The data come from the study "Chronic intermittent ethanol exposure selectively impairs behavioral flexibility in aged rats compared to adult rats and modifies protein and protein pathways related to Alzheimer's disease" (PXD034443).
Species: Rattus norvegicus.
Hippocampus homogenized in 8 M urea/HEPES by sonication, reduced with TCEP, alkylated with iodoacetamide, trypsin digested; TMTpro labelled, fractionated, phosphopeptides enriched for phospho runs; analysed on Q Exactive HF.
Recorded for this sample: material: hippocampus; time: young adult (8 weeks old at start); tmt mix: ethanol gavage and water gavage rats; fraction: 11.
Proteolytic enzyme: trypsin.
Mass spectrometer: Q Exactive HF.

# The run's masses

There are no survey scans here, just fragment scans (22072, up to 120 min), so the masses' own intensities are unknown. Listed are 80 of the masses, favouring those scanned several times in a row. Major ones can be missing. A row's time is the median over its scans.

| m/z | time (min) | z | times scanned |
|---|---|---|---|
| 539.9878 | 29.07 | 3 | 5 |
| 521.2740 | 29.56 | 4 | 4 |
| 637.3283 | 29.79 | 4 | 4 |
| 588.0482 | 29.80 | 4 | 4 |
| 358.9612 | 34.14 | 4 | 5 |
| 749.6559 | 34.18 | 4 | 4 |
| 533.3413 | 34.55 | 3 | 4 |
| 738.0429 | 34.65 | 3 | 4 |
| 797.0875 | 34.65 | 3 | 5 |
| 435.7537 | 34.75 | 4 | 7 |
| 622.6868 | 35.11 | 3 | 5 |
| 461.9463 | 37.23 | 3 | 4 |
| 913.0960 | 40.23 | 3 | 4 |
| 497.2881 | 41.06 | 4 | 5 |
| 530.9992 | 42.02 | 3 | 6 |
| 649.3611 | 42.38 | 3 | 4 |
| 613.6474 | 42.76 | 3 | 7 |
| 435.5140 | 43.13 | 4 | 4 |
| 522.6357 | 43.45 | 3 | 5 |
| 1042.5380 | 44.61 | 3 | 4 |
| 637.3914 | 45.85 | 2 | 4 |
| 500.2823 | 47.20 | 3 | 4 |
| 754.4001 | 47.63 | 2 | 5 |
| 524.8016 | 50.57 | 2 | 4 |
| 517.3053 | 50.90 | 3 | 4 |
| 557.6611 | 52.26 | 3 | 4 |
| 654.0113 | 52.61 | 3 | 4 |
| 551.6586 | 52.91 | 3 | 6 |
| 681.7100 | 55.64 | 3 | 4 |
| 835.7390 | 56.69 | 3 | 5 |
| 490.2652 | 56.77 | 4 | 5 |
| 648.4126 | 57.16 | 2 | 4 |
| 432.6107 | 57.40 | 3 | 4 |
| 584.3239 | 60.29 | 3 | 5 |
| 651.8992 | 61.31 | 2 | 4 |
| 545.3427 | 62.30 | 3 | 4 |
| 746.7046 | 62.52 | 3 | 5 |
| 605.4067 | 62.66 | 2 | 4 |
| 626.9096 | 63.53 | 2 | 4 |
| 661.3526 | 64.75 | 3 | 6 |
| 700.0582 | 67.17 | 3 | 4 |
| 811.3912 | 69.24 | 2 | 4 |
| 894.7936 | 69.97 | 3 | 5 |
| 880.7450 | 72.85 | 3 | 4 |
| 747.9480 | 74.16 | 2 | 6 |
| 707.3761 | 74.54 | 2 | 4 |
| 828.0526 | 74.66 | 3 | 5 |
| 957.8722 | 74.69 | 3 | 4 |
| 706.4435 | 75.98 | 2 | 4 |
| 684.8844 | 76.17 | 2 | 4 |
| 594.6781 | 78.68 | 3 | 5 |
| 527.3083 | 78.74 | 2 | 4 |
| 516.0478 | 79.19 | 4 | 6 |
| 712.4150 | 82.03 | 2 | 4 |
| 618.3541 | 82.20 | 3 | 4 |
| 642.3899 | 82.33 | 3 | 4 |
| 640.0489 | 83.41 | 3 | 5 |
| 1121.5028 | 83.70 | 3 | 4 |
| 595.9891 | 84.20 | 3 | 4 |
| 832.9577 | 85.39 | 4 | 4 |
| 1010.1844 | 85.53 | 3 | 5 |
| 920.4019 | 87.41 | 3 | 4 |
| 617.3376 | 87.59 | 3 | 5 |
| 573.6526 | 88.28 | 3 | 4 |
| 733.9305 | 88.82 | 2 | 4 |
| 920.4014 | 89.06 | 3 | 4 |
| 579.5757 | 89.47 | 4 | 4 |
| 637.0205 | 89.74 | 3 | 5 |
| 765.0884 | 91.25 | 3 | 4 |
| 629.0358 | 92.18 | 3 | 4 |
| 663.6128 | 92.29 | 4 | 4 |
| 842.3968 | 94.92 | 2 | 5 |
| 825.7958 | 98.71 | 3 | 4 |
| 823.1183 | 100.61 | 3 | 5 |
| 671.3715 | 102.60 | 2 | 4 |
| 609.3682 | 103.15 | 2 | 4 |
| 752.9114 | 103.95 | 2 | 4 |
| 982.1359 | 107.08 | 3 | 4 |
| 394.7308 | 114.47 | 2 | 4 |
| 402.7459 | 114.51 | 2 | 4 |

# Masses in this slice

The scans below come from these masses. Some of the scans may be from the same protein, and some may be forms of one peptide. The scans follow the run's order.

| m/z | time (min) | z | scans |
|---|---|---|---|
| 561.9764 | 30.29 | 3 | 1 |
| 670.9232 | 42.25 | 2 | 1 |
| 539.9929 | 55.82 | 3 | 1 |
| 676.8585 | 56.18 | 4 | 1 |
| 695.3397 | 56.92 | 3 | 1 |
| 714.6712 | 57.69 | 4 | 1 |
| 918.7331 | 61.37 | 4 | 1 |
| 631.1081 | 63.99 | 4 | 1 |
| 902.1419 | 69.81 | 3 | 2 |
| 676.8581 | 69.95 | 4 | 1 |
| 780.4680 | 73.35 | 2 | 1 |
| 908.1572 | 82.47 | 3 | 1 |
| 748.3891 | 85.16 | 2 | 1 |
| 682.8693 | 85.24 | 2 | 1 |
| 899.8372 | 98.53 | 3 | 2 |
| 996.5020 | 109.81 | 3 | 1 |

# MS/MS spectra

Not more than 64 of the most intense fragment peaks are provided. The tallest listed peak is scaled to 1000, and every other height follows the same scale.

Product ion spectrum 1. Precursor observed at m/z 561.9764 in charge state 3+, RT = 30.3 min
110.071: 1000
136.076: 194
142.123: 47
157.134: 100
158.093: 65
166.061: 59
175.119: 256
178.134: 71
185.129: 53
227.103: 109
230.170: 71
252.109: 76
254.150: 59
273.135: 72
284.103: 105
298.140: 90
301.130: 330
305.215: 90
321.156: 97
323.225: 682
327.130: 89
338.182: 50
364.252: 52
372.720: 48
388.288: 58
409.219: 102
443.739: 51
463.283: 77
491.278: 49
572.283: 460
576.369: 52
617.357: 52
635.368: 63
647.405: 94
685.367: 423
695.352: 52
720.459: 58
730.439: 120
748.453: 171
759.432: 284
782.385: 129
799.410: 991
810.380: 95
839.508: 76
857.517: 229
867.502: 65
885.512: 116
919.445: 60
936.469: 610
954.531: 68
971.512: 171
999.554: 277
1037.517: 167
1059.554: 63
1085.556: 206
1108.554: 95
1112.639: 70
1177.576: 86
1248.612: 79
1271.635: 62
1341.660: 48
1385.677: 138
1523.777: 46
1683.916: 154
Match: (tmtpro)-IASATHNIYAYR [0.99]
Source protein: Protein IMPACT (Impact, Q5GFD9)
Fragment assignments: 175.119: y1, 338.182: y2, 409.219: y3, 572.283: y4, 685.367: y5, 799.410: y6, 936.469: y7, 1037.517: y8, 1108.554: y9, 576.369: b3, 647.405: b4, 748.453: b5, 885.512: b6, 999.554: b7, 1112.639: b8, 158.093: y1-NH3, 321.156: y2-NH3, 782.385: y6-NH3, 919.445: y7-NH3, 1177.576: y10-H2O, 1248.612: y11-H2O, 730.439: b5-H2O, 867.502: b6-H2O, 491.278: b7-H2O 2+, 720.459: a5, 857.517: a6, 1683.916: prec, 252.109: internal HN, 110.071: H immonium, 136.076: Y immonium, 305.215: cleaved tag

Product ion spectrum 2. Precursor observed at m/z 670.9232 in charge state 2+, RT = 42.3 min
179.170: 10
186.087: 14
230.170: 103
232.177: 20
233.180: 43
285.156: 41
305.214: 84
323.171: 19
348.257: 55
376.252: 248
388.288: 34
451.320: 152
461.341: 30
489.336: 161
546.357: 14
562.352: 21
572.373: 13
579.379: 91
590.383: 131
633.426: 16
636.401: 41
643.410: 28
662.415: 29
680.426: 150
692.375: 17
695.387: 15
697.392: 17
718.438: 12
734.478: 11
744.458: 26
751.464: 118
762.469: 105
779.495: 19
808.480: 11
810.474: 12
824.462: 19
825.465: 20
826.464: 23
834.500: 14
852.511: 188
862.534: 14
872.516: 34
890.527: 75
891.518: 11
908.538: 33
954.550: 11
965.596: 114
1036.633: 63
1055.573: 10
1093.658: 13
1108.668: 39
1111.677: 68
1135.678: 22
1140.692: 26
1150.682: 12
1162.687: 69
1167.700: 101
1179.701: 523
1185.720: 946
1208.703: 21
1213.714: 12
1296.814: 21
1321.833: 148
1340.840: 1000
Match: (tmtpro)-AITATQK(tmtpro) [0.99]
Source protein: Glyceraldehyde-3-phosphate dehydrogenase (Gapdh, P04797)
Fragment assignments: 451.320: y1, 579.379: y2, 680.426: y3, 751.464: y4, 852.511: y5, 965.596: y6, 376.252: b1, 489.336: b2, 590.383: b3, 762.469: b5, 890.527: b6, 562.352: y2-NH3, 834.500: y5-H2O, 572.373: b3-H2O, 643.410: b4-H2O, 744.458: b5-H2O, 872.516: b6-H2O, 348.257: a1, 461.341: a2, 734.478: a5, 862.534: a6, 662.415: prec-NH3 2+, 1340.840: prec, 305.214: cleaved tag

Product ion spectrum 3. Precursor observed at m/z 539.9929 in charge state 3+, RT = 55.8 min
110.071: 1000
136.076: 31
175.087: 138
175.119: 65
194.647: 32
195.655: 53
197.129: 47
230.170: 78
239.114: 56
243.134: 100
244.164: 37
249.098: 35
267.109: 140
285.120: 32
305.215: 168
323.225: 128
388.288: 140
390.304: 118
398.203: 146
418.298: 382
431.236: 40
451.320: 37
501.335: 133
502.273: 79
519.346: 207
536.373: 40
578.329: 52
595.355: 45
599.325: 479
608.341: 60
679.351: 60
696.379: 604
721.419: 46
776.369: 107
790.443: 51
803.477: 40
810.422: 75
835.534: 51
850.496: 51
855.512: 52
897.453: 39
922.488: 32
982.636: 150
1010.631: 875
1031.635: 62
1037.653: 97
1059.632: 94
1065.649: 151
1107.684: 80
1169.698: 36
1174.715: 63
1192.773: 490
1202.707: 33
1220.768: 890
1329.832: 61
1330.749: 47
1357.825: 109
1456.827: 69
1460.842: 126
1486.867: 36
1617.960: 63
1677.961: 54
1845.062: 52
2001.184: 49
Match: (tmtpro)-IC(cam)K(tmtpro)PLHEL [0.99]
Source protein: Platelet-activating factor acetylhydrolase IB subunit alpha2 (Pafah1b2, O35264)
Fragment assignments: 398.203: y3, 608.341: y5, 418.298: b1, 578.329: b2, 1010.631: b3, 1107.684: b4, 1220.768: b5, 1357.825: b6, 1486.867: b7, 243.134: y2-H2O, 390.304: a1, 982.636: a3, 1192.773: a5, 1329.832: a6, 1617.960: prec, 239.114: internal HE-CO, 249.098: internal HE-H2O, 267.109: internal HE, 803.477: internal C(cam)K(tmtpro)PL, 110.071: H immonium, 305.215: cleaved tag

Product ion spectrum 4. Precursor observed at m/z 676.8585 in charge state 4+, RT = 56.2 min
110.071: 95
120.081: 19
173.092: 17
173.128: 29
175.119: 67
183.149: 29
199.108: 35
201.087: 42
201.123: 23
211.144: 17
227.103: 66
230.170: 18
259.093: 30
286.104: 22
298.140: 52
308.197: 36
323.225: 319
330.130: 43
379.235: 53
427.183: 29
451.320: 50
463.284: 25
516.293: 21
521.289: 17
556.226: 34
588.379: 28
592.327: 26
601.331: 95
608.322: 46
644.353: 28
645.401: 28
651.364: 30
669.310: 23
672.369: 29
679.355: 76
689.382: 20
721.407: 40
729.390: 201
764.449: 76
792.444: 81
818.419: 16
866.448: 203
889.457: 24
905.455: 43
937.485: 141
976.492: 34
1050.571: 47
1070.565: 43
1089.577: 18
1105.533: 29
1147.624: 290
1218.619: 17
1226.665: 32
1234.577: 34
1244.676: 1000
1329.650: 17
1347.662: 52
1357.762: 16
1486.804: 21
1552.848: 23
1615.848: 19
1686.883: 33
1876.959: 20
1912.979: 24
Match: (tmtpro)-ISESAPEAEELPPIAHGAPITDR [0.99]
Source protein: Protein IMPACT (Impact, Q5GFD9)
Fragment assignments: 175.119: y1, 601.331: y5, 672.369: y6, 729.390: y7, 866.448: y8, 937.485: y9, 1050.571: y10, 1147.624: y11, 1244.676: y12, 1357.762: y13, 1486.804: y14, 1615.848: y15, 1686.883: y16, 1912.979: y18, 721.407: b4, 792.444: b5, 1089.577: b8, 1218.619: b9, 1347.662: b10, 1226.665: y12-H2O, 1329.650: b10-H2O, 764.449: a5, 173.092: internal EA-CO, 183.149: internal LP-CO, 199.108: internal PE-CO, 201.087: internal EA, 211.144: internal LP, 227.103: internal PE, 259.093: internal EE, 298.140: internal APE, 308.197: internal LPP, 330.130: internal EAE, 379.235: internal PPIA, 427.183: internal PEAE, 516.293: internal PPIAH, 556.226: internal PEAEE, 669.310: internal PEAEEL, 110.071: H immonium

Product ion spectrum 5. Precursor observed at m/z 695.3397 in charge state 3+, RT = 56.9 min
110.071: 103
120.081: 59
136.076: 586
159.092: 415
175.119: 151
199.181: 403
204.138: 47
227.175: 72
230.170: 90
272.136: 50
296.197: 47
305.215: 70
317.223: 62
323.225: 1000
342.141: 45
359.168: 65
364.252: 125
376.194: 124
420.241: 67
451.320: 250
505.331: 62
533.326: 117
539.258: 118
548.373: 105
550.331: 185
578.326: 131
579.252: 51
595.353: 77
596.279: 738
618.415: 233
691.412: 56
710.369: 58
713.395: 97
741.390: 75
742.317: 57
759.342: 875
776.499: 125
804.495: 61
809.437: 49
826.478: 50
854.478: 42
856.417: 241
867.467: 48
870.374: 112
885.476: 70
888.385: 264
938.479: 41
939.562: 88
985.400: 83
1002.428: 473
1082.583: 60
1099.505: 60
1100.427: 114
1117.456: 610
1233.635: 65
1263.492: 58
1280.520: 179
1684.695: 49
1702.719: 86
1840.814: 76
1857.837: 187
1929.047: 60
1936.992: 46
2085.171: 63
Match: (tmtpro)-LISWYDNEYGYSNR [0.98]
Source protein: Glyceraldehyde-3-phosphate dehydrogenase (Gapdh, P04797)
Fragment assignments: 175.119: y1, 376.194: y3, 539.258: y4, 596.279: y5, 759.342: y6, 888.385: y7, 1002.428: y8, 1117.456: y9, 1280.520: y10, 618.415: b3, 804.495: b4, 1082.583: b6, 272.136: y2-NH3, 359.168: y3-NH3, 579.252: y5-NH3, 742.317: y6-NH3, 870.374: y7-H2O, 985.400: y8-NH3, 1100.427: y9-NH3, 1263.492: y10-NH3, 776.499: a4, 136.076: Y immonium, 159.092: W immonium, 305.215: cleaved tag

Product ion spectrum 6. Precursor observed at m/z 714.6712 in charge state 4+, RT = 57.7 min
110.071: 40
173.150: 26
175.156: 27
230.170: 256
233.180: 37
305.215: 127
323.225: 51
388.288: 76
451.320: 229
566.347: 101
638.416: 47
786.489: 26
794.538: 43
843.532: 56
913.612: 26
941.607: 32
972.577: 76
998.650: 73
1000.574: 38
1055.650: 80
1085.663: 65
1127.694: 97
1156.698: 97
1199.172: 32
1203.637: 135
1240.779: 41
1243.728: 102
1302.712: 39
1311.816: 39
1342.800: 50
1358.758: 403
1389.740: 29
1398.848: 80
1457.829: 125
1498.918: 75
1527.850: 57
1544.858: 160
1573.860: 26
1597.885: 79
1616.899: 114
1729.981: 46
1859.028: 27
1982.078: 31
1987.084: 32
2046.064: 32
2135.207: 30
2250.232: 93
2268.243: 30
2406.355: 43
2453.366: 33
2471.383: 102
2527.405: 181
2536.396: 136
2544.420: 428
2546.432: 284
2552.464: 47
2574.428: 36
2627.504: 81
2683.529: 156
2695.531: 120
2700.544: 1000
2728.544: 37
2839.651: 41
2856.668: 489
Match: (tmtpro)-GK(tmtpro)FNTSDVSAIEK(tmtpro)DK(tmtpro) [0.99]
Source protein: Hexokinase-1 (Hk1, P05708)
Fragment assignments: 451.320: y1, 566.347: y2, 998.650: y3, 1127.694: y4, 1240.779: y5, 1311.816: y6, 1398.848: y7, 794.538: b2, 941.607: b3, 1055.650: b4, 1156.698: b5, 1243.728: b6, 1358.758: b7, 1457.829: b8, 1544.858: b9, 1597.885: b10-H2O, 913.612: a3, 305.215: cleaved tag

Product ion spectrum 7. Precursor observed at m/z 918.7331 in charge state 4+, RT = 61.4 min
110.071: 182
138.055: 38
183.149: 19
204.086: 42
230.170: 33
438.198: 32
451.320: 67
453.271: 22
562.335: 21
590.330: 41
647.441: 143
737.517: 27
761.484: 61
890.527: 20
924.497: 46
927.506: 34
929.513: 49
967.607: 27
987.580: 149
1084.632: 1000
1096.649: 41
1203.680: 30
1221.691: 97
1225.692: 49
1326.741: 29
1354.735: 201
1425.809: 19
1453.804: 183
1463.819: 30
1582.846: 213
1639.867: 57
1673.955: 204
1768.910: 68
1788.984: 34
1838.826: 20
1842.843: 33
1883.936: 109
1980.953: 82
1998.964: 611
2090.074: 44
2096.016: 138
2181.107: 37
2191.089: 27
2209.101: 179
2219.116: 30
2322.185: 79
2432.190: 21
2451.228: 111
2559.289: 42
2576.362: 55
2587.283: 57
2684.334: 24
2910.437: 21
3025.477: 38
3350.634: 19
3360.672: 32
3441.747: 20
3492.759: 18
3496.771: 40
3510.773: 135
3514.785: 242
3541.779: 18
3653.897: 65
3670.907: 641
Match: (tmtpro)-K(tmtpro)TEEEEVEGEDDPILEHPPENPVK(tmtpro) [0.99]
Source protein: Protein IMPACT (Impact, Q5GFD9)
Fragment assignments: 451.320: y1, 647.441: y3, 761.484: y4, 890.527: y5, 987.580: y6, 1084.632: y7, 1221.691: y8, 1463.819: y10, 1673.955: y12, 1788.984: y13, 2090.074: y16, 2219.116: y17, 737.517: b1, 967.607: b3, 1096.649: b4, 1225.692: b5, 1354.735: b6, 1453.804: b7, 1582.846: b8, 1639.867: b9, 1768.910: b10, 1883.936: b11, 1998.964: b12, 2096.016: b13, 2209.101: b14, 2322.185: b15, 2451.228: b16, 3025.477: b21, 1203.680: y8-H2O, 1980.953: b12-H2O, 2191.089: b14-H2O, 1326.741: a6, 1425.809: a7, 2181.107: a14, 438.198: internal PPEN, 453.271: internal PILE, 590.330: internal PILEH, 110.071: H immonium

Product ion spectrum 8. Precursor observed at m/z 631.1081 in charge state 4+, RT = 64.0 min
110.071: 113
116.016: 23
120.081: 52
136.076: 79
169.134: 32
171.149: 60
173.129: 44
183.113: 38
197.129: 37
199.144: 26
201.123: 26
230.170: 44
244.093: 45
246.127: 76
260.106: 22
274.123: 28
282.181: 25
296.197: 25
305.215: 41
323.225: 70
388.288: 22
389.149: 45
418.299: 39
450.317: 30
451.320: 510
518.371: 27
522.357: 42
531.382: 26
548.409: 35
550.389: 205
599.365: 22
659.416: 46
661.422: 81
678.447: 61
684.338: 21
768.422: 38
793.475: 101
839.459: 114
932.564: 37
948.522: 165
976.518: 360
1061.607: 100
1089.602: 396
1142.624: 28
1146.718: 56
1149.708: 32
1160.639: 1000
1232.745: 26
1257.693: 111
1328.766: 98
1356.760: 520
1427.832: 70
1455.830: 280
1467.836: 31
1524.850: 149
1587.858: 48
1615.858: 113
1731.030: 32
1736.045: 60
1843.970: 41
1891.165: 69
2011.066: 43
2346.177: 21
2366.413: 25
Match: (tmtpro)-STFQAHLAPVVC(cam)IDQVK(tmtpro) [0.99]
Source protein: Protein IMPACT (Impact, Q5GFD9)
Fragment assignments: 451.320: y1, 550.389: y2, 678.447: y3, 793.475: y4, 768.422: b4, 839.459: b5, 976.518: b6, 1089.602: b7, 1160.639: b8, 1257.693: b9, 1356.760: b10, 1455.830: b11, 1615.858: b12, 1843.970: b14, 661.422: y3-NH3, 1142.624: b8-H2O, 948.522: a6, 1061.607: a7, 1328.766: a10, 1427.832: a11, 1587.858: a12, 169.134: internal PV-CO, 171.149: internal VV-CO, 197.129: internal PV, 199.144: internal VV, 244.093: internal DQ, 246.127: internal C(cam)I-CO, 260.106: internal VC(cam), 274.123: internal C(cam)I, 282.181: internal LAP, 296.197: internal PVV, 389.149: internal C(cam)ID, 684.338: internal PVVC(cam)ID, 110.071: H immonium, 120.081: F immonium, 305.215: cleaved tag

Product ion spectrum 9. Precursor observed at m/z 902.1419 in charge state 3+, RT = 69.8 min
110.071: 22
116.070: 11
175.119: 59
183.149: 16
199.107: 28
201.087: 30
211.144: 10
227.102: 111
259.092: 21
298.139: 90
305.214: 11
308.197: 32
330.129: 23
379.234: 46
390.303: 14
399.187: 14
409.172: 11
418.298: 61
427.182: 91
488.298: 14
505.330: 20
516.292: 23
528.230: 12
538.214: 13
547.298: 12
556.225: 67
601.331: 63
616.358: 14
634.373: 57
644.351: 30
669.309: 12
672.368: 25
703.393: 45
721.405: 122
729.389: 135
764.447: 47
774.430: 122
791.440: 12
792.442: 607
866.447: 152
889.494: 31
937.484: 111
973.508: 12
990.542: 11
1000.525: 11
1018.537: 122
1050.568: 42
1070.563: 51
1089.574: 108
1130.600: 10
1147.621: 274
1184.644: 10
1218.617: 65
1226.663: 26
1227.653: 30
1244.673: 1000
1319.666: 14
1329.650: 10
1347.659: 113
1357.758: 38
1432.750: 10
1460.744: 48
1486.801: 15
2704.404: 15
The same neutral mass as scan 4, at another charge, but 14 min later. Recurring here: scan 4's y7, y8, y9, y10, y11, y12, y13 and y14.
Match: (tmtpro)-ISESAPEAEELPPIAHGAPITDR [0.99]
Source protein: Protein IMPACT (Impact, Q5GFD9)
Fragment assignments: 175.119: y1, 601.331: y5, 672.368: y6, 729.389: y7, 866.447: y8, 937.484: y9, 1050.568: y10, 1147.621: y11, 1244.673: y12, 1357.758: y13, 1486.801: y14, 418.298: b1, 505.330: b2, 634.373: b3, 721.405: b4, 792.442: b5, 889.494: b6, 1018.537: b7, 1089.574: b8, 1218.617: b9, 1347.659: b10, 1460.744: b11, 1130.600: y11-NH3, 1226.663: y12-H2O, 1227.653: y12-NH3, 616.358: b3-H2O, 703.393: b4-H2O, 774.430: b5-H2O, 1000.525: b7-H2O, 1329.650: b10-H2O, 390.303: a1, 764.447: a5, 990.542: a7, 1319.666: a10, 1432.750: a11, 2704.404: prec, 183.149: internal LP-CO, 199.107: internal PE-CO, 201.087: internal EA, 211.144: internal LP, 227.102: internal PE, 259.092: internal EE, 298.139: internal APE, 308.197: internal LPP, 330.129: internal EAE, 379.234: internal PPIA, 427.182: internal PEAE, 516.292: internal PPIAH, 547.298: internal PIAHGA, 556.225: internal PEAEE, 669.309: internal PEAEEL, 110.071: H immonium, 305.214: cleaved tag

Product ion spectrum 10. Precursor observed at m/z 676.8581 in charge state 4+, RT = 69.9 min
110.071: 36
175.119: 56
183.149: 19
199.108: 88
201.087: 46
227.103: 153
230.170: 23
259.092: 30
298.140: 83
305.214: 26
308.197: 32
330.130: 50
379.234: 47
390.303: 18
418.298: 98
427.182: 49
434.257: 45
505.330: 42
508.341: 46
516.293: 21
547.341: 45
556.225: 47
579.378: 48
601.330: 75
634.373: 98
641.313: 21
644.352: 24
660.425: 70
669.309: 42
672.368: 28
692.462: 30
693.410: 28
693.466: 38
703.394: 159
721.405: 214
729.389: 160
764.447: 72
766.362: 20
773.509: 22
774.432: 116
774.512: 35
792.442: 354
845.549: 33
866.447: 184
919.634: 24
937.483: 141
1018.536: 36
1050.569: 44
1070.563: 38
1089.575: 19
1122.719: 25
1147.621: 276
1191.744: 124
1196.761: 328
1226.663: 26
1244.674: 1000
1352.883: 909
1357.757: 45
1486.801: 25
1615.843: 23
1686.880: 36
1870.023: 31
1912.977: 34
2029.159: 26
Same neutral mass as scan 9, at another charge and at about the same time. Shared peaks include scan 9's y7, y8, y9, y10, y11, y12, y13 and y14.
Match: (tmtpro)-ISESAPEAEELPPIAHGAPITDR [0.99]
Source protein: Protein IMPACT (Impact, Q5GFD9)
Fragment assignments: 175.119: y1, 601.330: y5, 672.368: y6, 729.389: y7, 866.447: y8, 937.483: y9, 1050.569: y10, 1147.621: y11, 1244.674: y12, 1357.757: y13, 1486.801: y14, 1615.843: y15, 1686.880: y16, 1912.977: y18, 418.298: b1, 505.330: b2, 634.373: b3, 721.405: b4, 792.442: b5, 1018.536: b7, 1089.575: b8, 1226.663: y12-H2O, 703.394: b4-H2O, 774.432: b5-H2O, 390.303: a1, 693.410: a4, 764.447: a5, 199.108: internal PE-CO, 201.087: internal EA, 227.103: internal PE, 259.092: internal EE, 298.140: internal APE, 308.197: internal LPP, 330.130: internal EAE, 379.234: internal PPIA, 427.182: internal PEAE, 516.293: internal PPIAH, 556.225: internal PEAEE, 669.309: internal PEAEEL, 110.071: H immonium, 305.214: cleaved tag

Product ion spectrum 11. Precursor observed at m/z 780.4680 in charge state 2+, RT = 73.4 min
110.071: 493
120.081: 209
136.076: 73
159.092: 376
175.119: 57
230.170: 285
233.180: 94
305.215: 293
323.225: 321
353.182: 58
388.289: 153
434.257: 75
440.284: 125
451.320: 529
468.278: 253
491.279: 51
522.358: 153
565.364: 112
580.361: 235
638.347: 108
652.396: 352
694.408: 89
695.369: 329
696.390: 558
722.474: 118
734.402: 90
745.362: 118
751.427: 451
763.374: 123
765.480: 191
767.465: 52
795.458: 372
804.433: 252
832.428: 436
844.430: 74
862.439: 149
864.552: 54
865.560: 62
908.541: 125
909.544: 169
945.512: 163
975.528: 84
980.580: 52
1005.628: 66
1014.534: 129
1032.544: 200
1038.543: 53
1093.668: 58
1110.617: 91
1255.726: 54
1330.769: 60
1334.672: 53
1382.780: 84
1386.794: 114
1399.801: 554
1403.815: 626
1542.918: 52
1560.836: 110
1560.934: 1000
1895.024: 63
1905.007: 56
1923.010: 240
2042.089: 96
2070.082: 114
Match: (tmtpro)-YLDVISNK(tmtpro) [0.99]
Source protein: KH domain-containing, RNA-binding, signal transduction-associated protein 2 (Khdrbs2, Q920F3)
Fragment assignments: 451.320: y1, 565.364: y2, 652.396: y3, 765.480: y4, 864.552: y5, 468.278: b1, 696.390: b3, 795.458: b4, 908.541: b5, 440.284: a1, 767.465: a4, 136.076: Y immonium, 305.215: cleaved tag

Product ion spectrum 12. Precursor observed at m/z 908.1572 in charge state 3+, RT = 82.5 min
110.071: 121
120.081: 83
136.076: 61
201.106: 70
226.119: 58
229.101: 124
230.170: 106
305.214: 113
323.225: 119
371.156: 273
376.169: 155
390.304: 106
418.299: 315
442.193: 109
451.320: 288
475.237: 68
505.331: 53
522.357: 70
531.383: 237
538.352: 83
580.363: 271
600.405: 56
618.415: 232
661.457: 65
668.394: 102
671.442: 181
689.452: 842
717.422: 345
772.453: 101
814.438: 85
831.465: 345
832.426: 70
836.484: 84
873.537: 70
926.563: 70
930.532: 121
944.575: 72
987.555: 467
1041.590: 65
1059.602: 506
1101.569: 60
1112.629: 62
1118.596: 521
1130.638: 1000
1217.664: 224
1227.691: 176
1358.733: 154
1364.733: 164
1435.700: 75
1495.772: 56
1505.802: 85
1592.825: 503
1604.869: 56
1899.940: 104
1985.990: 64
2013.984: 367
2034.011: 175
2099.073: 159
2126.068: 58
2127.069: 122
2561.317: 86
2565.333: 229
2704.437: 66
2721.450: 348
Match: (tmtpro)-IISAPSADAPMFVMGVNHEK(tmtpro) [0.99]
Source protein: Glyceraldehyde-3-phosphate dehydrogenase (Gapdh, P04797)
Fragment assignments: 451.320: y1, 580.363: y2, 717.422: y3, 831.465: y4, 930.532: y5, 987.555: y6, 1118.596: y7, 1217.664: y8, 1364.733: y9, 1495.772: y10, 1592.825: y11, 2034.011: y16, 418.299: b1, 531.383: b2, 618.415: b3, 689.452: b4, 873.537: b6, 944.575: b7, 1059.602: b8, 1130.638: b9, 1227.691: b10, 1358.733: b11, 1505.802: b12, 1604.869: b13, 814.438: y4-NH3, 1101.569: y7-NH3, 600.405: b3-H2O, 671.442: b4-H2O, 926.563: b7-H2O, 1041.590: b8-H2O, 1112.629: b9-H2O, 2126.068: b18-NH3, 390.304: a1, 661.457: a4, 201.106: internal PM-CO, 229.101: internal PM, 371.156: internal PSAD, 376.169: internal PMF, 442.193: internal PSADA, 475.237: internal PMFV, 110.071: H immonium, 120.081: F immonium, 305.214: cleaved tag, 2127.069: b18-NH3 13C

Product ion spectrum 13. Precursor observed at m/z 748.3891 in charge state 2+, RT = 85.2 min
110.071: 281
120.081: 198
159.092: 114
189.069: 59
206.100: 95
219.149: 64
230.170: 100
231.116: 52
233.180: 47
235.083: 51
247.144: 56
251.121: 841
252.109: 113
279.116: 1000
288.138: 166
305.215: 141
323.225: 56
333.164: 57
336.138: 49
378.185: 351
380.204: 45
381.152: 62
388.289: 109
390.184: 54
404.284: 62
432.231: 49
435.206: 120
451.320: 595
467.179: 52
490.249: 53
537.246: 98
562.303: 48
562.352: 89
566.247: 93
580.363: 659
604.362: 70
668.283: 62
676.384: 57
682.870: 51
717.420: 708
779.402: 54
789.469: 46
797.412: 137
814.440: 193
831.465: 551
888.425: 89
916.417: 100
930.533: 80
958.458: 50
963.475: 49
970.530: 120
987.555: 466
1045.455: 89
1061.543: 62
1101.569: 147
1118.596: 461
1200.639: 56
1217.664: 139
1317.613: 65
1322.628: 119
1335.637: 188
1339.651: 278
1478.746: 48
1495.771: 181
Relative to scan 12, this peptide measures about 1226.69 Da lighter. The peaks in common include scan 12's y1, y2, y3, y4, y5, y6, y7 and y8. Moved by the same mass: scan 12's b12 to 279.116 (b2 here), b13 to 378.185 (b3 here).
Match: MFVMGVNHEK(tmtpro) [0.99]
Source protein: Glyceraldehyde-3-phosphate dehydrogenase (Gapdh, P04797)
Fragment assignments: 451.320: y1, 580.363: y2, 717.420: y3, 831.465: y4, 930.533: y5, 987.555: y6, 1118.596: y7, 1217.664: y8, 682.870: y9 2+, 279.116: b2, 378.185: b3, 566.247: b5, 916.417: b8, 1045.455: b9, 562.352: y2-H2O, 814.440: y4-NH3, 970.530: y6-NH3, 1101.569: y7-NH3, 1200.639: y8-NH3, 251.121: a2, 888.425: a8, 1495.771: prec, 189.069: internal MG, 219.149: internal FV-CO, 231.116: internal VM, 247.144: internal FV, 252.109: internal NH, 288.138: internal VMG, 381.152: internal NHE, 435.206: internal FVMG, 110.071: H immonium, 120.081: F immonium, 305.215: cleaved tag

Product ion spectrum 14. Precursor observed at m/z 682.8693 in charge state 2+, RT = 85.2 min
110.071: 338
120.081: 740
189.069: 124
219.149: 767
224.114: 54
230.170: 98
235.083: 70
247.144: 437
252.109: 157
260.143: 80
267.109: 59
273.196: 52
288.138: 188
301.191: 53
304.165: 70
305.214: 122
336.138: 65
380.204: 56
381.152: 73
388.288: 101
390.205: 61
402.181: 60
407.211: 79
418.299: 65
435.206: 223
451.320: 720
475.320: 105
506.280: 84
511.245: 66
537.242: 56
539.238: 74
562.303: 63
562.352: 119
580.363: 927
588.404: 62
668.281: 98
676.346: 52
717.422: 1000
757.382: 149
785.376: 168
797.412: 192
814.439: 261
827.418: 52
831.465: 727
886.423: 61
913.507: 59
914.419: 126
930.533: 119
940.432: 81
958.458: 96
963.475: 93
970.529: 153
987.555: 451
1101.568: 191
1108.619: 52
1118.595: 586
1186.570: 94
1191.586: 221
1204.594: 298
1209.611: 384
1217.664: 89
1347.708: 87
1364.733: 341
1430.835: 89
Against scan 13, the neutral mass is about 131.04 Da lighter. The peaks in common include that scan's y1, y2, y3, y4, y5, y6, y7 and y8. Shifted by that mass: scan 13's b3 to 247.144 (b2 here), b5 to 435.206 (b4 here), b8 to 785.376 (b7 here), b9 to 914.419 (b8 here).
Match: FVMGVNHEK(tmtpro) [0.99]
Source protein: Glyceraldehyde-3-phosphate dehydrogenase (Gapdh, P04797)
Fragment assignments: 451.320: y1, 580.363: y2, 717.422: y3, 831.465: y4, 930.533: y5, 987.555: y6, 1118.595: y7, 1217.664: y8, 247.144: b2, 435.206: b4, 785.376: b7, 914.419: b8, 562.352: y2-H2O, 814.439: y4-NH3, 913.507: y5-NH3, 970.529: y6-NH3, 1101.568: y7-NH3, 219.149: a2, 407.211: a4, 757.382: a7, 886.423: a8, 1364.733: prec, 189.069: internal MG, 224.114: internal NH-CO, 252.109: internal NH, 267.109: internal HE, 288.138: internal VMG, 381.152: internal NHE, 402.181: internal MGVN, 110.071: H immonium, 120.081: F immonium, 305.214: cleaved tag

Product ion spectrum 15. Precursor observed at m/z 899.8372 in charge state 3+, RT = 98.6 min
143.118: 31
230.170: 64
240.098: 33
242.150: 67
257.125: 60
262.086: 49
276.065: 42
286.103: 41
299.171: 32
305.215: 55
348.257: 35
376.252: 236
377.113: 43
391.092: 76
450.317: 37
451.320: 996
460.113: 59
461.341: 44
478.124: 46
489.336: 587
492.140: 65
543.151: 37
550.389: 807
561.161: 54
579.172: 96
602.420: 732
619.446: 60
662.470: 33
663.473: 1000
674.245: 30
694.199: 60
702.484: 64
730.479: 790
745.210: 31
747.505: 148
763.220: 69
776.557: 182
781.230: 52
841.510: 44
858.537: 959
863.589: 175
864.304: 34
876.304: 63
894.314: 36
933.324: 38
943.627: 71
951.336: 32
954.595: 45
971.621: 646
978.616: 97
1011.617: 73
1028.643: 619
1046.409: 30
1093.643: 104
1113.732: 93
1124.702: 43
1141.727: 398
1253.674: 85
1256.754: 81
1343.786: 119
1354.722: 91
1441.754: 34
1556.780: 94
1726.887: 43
Match: (tmtpro)-AILQQLGLN(deam)STC(cam)DDSILVK(tmtpro) [0.99]
Source protein: Hexokinase-1 (Hk1, P05708)
Fragment assignments: 451.320: y1, 550.389: y2, 663.473: y3, 776.557: y4, 863.589: y5, 978.616: y6, 1093.643: y7, 1253.674: y8, 1354.722: y9, 1441.754: y10, 1556.780: y11, 1726.887: y13, 376.252: b1, 489.336: b2, 602.420: b3, 730.479: b4, 858.537: b5, 971.621: b6, 1028.643: b7, 1141.727: b8, 1256.754: b9, 1343.786: b10, 841.510: b5-NH3, 954.595: b6-NH3, 1011.617: b7-NH3, 1124.702: b8-NH3, 348.257: a1, 461.341: a2, 702.484: a4, 943.627: a6, 1113.732: a8, 242.150: internal LQ, 257.125: internal QQ, 262.086: internal TC(cam), 276.065: internal C(cam)D, 299.171: internal QLG, 377.113: internal TC(cam)D, 391.092: internal C(cam)DD, 478.124: internal C(cam)DDS, 492.140: internal TC(cam)DD, 305.215: cleaved tag

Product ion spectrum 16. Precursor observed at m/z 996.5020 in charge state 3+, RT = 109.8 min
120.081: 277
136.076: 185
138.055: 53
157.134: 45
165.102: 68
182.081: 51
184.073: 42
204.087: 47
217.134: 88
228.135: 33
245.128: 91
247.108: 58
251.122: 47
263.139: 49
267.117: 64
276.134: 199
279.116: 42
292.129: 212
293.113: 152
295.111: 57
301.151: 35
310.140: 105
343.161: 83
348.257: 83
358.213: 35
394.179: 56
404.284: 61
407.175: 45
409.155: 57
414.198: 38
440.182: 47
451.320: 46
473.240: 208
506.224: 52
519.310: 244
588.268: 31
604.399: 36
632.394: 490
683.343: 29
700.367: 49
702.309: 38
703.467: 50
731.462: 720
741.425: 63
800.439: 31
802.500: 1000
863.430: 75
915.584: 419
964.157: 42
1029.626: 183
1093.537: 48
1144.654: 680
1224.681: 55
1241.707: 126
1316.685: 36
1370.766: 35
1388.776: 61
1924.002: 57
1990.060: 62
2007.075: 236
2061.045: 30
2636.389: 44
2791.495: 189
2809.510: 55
Match: (tmtpro)-VDIVAINDPFIDLNYMVYMFQY [0.99]
Source protein: Glyceraldehyde-3-phosphate dehydrogenase (Gapdh, P04797)
Fragment assignments: 182.081: y1, 310.140: y2, 404.284: b1, 519.310: b2, 632.394: b3, 731.462: b4, 802.500: b5, 915.584: b6, 1029.626: b7, 1144.654: b8, 1241.707: b9, 1388.776: b10, 2007.075: b15, 292.129: y2-H2O, 293.113: y2-NH3, 440.182: y3-NH3, 1224.681: b9-NH3, 1370.766: b10-H2O, 1990.060: b15-NH3, 604.399: a3, 703.467: a4, 217.134: internal PF-CO, 228.135: internal IN, 245.128: internal PF, 251.122: internal MF-CO, 263.139: internal VY, 267.117: internal YM-CO, 276.134: internal FQ, 279.116: internal MF, 295.111: internal YM, 343.161: internal IND, 358.213: internal PFI, 394.179: internal YMV, 407.175: internal MFQ, 409.155: internal NYM, 414.198: internal AIND, 473.240: internal DPFI, 506.224: internal DLNY, 700.367: internal PFIDLN, 120.081: F immonium, 136.076: Y immonium

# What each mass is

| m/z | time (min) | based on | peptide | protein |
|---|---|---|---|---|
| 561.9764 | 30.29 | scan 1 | (tmtpro)-IASATHNIYAYR | Impact |
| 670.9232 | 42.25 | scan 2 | (tmtpro)-AITATQK(tmtpro) | Gapdh |
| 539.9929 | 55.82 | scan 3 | (tmtpro)-IC(cam)K(tmtpro)PLHEL | Pafah1b2 |
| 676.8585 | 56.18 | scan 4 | (tmtpro)-ISESAPEAEELPPIAHGAPITDR | Impact |
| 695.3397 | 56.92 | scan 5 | (tmtpro)-LISWYDNEYGYSNR | Gapdh |
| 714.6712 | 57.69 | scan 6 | (tmtpro)-GK(tmtpro)FNTSDVSAIEK(tmtpro)DK(tmtpro) | Hk1 |
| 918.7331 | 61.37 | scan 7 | (tmtpro)-K(tmtpro)TEEEEVEGEDDPILEHPPENPVK(tmtpro) | Impact |
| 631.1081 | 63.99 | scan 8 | (tmtpro)-STFQAHLAPVVC(cam)IDQVK(tmtpro) | Impact |
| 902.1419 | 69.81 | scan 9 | (tmtpro)-ISESAPEAEELPPIAHGAPITDR | Impact |
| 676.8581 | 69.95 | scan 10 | (tmtpro)-ISESAPEAEELPPIAHGAPITDR | Impact |
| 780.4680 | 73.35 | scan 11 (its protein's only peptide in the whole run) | (tmtpro)-YLDVISNK(tmtpro) | Khdrbs2 (rests on one peptide) |
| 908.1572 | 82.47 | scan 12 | (tmtpro)-IISAPSADAPMFVMGVNHEK(tmtpro) | Gapdh |
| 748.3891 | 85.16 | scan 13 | MFVMGVNHEK(tmtpro) | Gapdh |
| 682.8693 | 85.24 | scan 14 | FVMGVNHEK(tmtpro) | Gapdh |
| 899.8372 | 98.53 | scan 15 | (tmtpro)-AILQQLGLN(deam)STC(cam)DDSILVK(tmtpro) | Hk1 |
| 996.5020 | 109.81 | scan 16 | (tmtpro)-VDIVAINDPFIDLNYMVYMFQY | Gapdh |

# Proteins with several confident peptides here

- Scans 1, 4, 7, 8, 9 and 10: 4 peptides of Protein IMPACT (Impact, Q5GFD9). These scans cover residues 129-152, 158-180, 182-198 and 210-221 of its 317 residues.
- Scans 2, 5, 12, 13, 14 and 16: 6 peptides of Glyceraldehyde-3-phosphate dehydrogenase (Gapdh, P04797). These scans cover residues 26-47, 118-137, 178-184 and 308-321 of its 333 residues.
- Scans 6 and 15: 2 peptides of Hexokinase-1 (Hk1, P05708). These scans cover residues 332-346 and 802-820 of its 918 residues.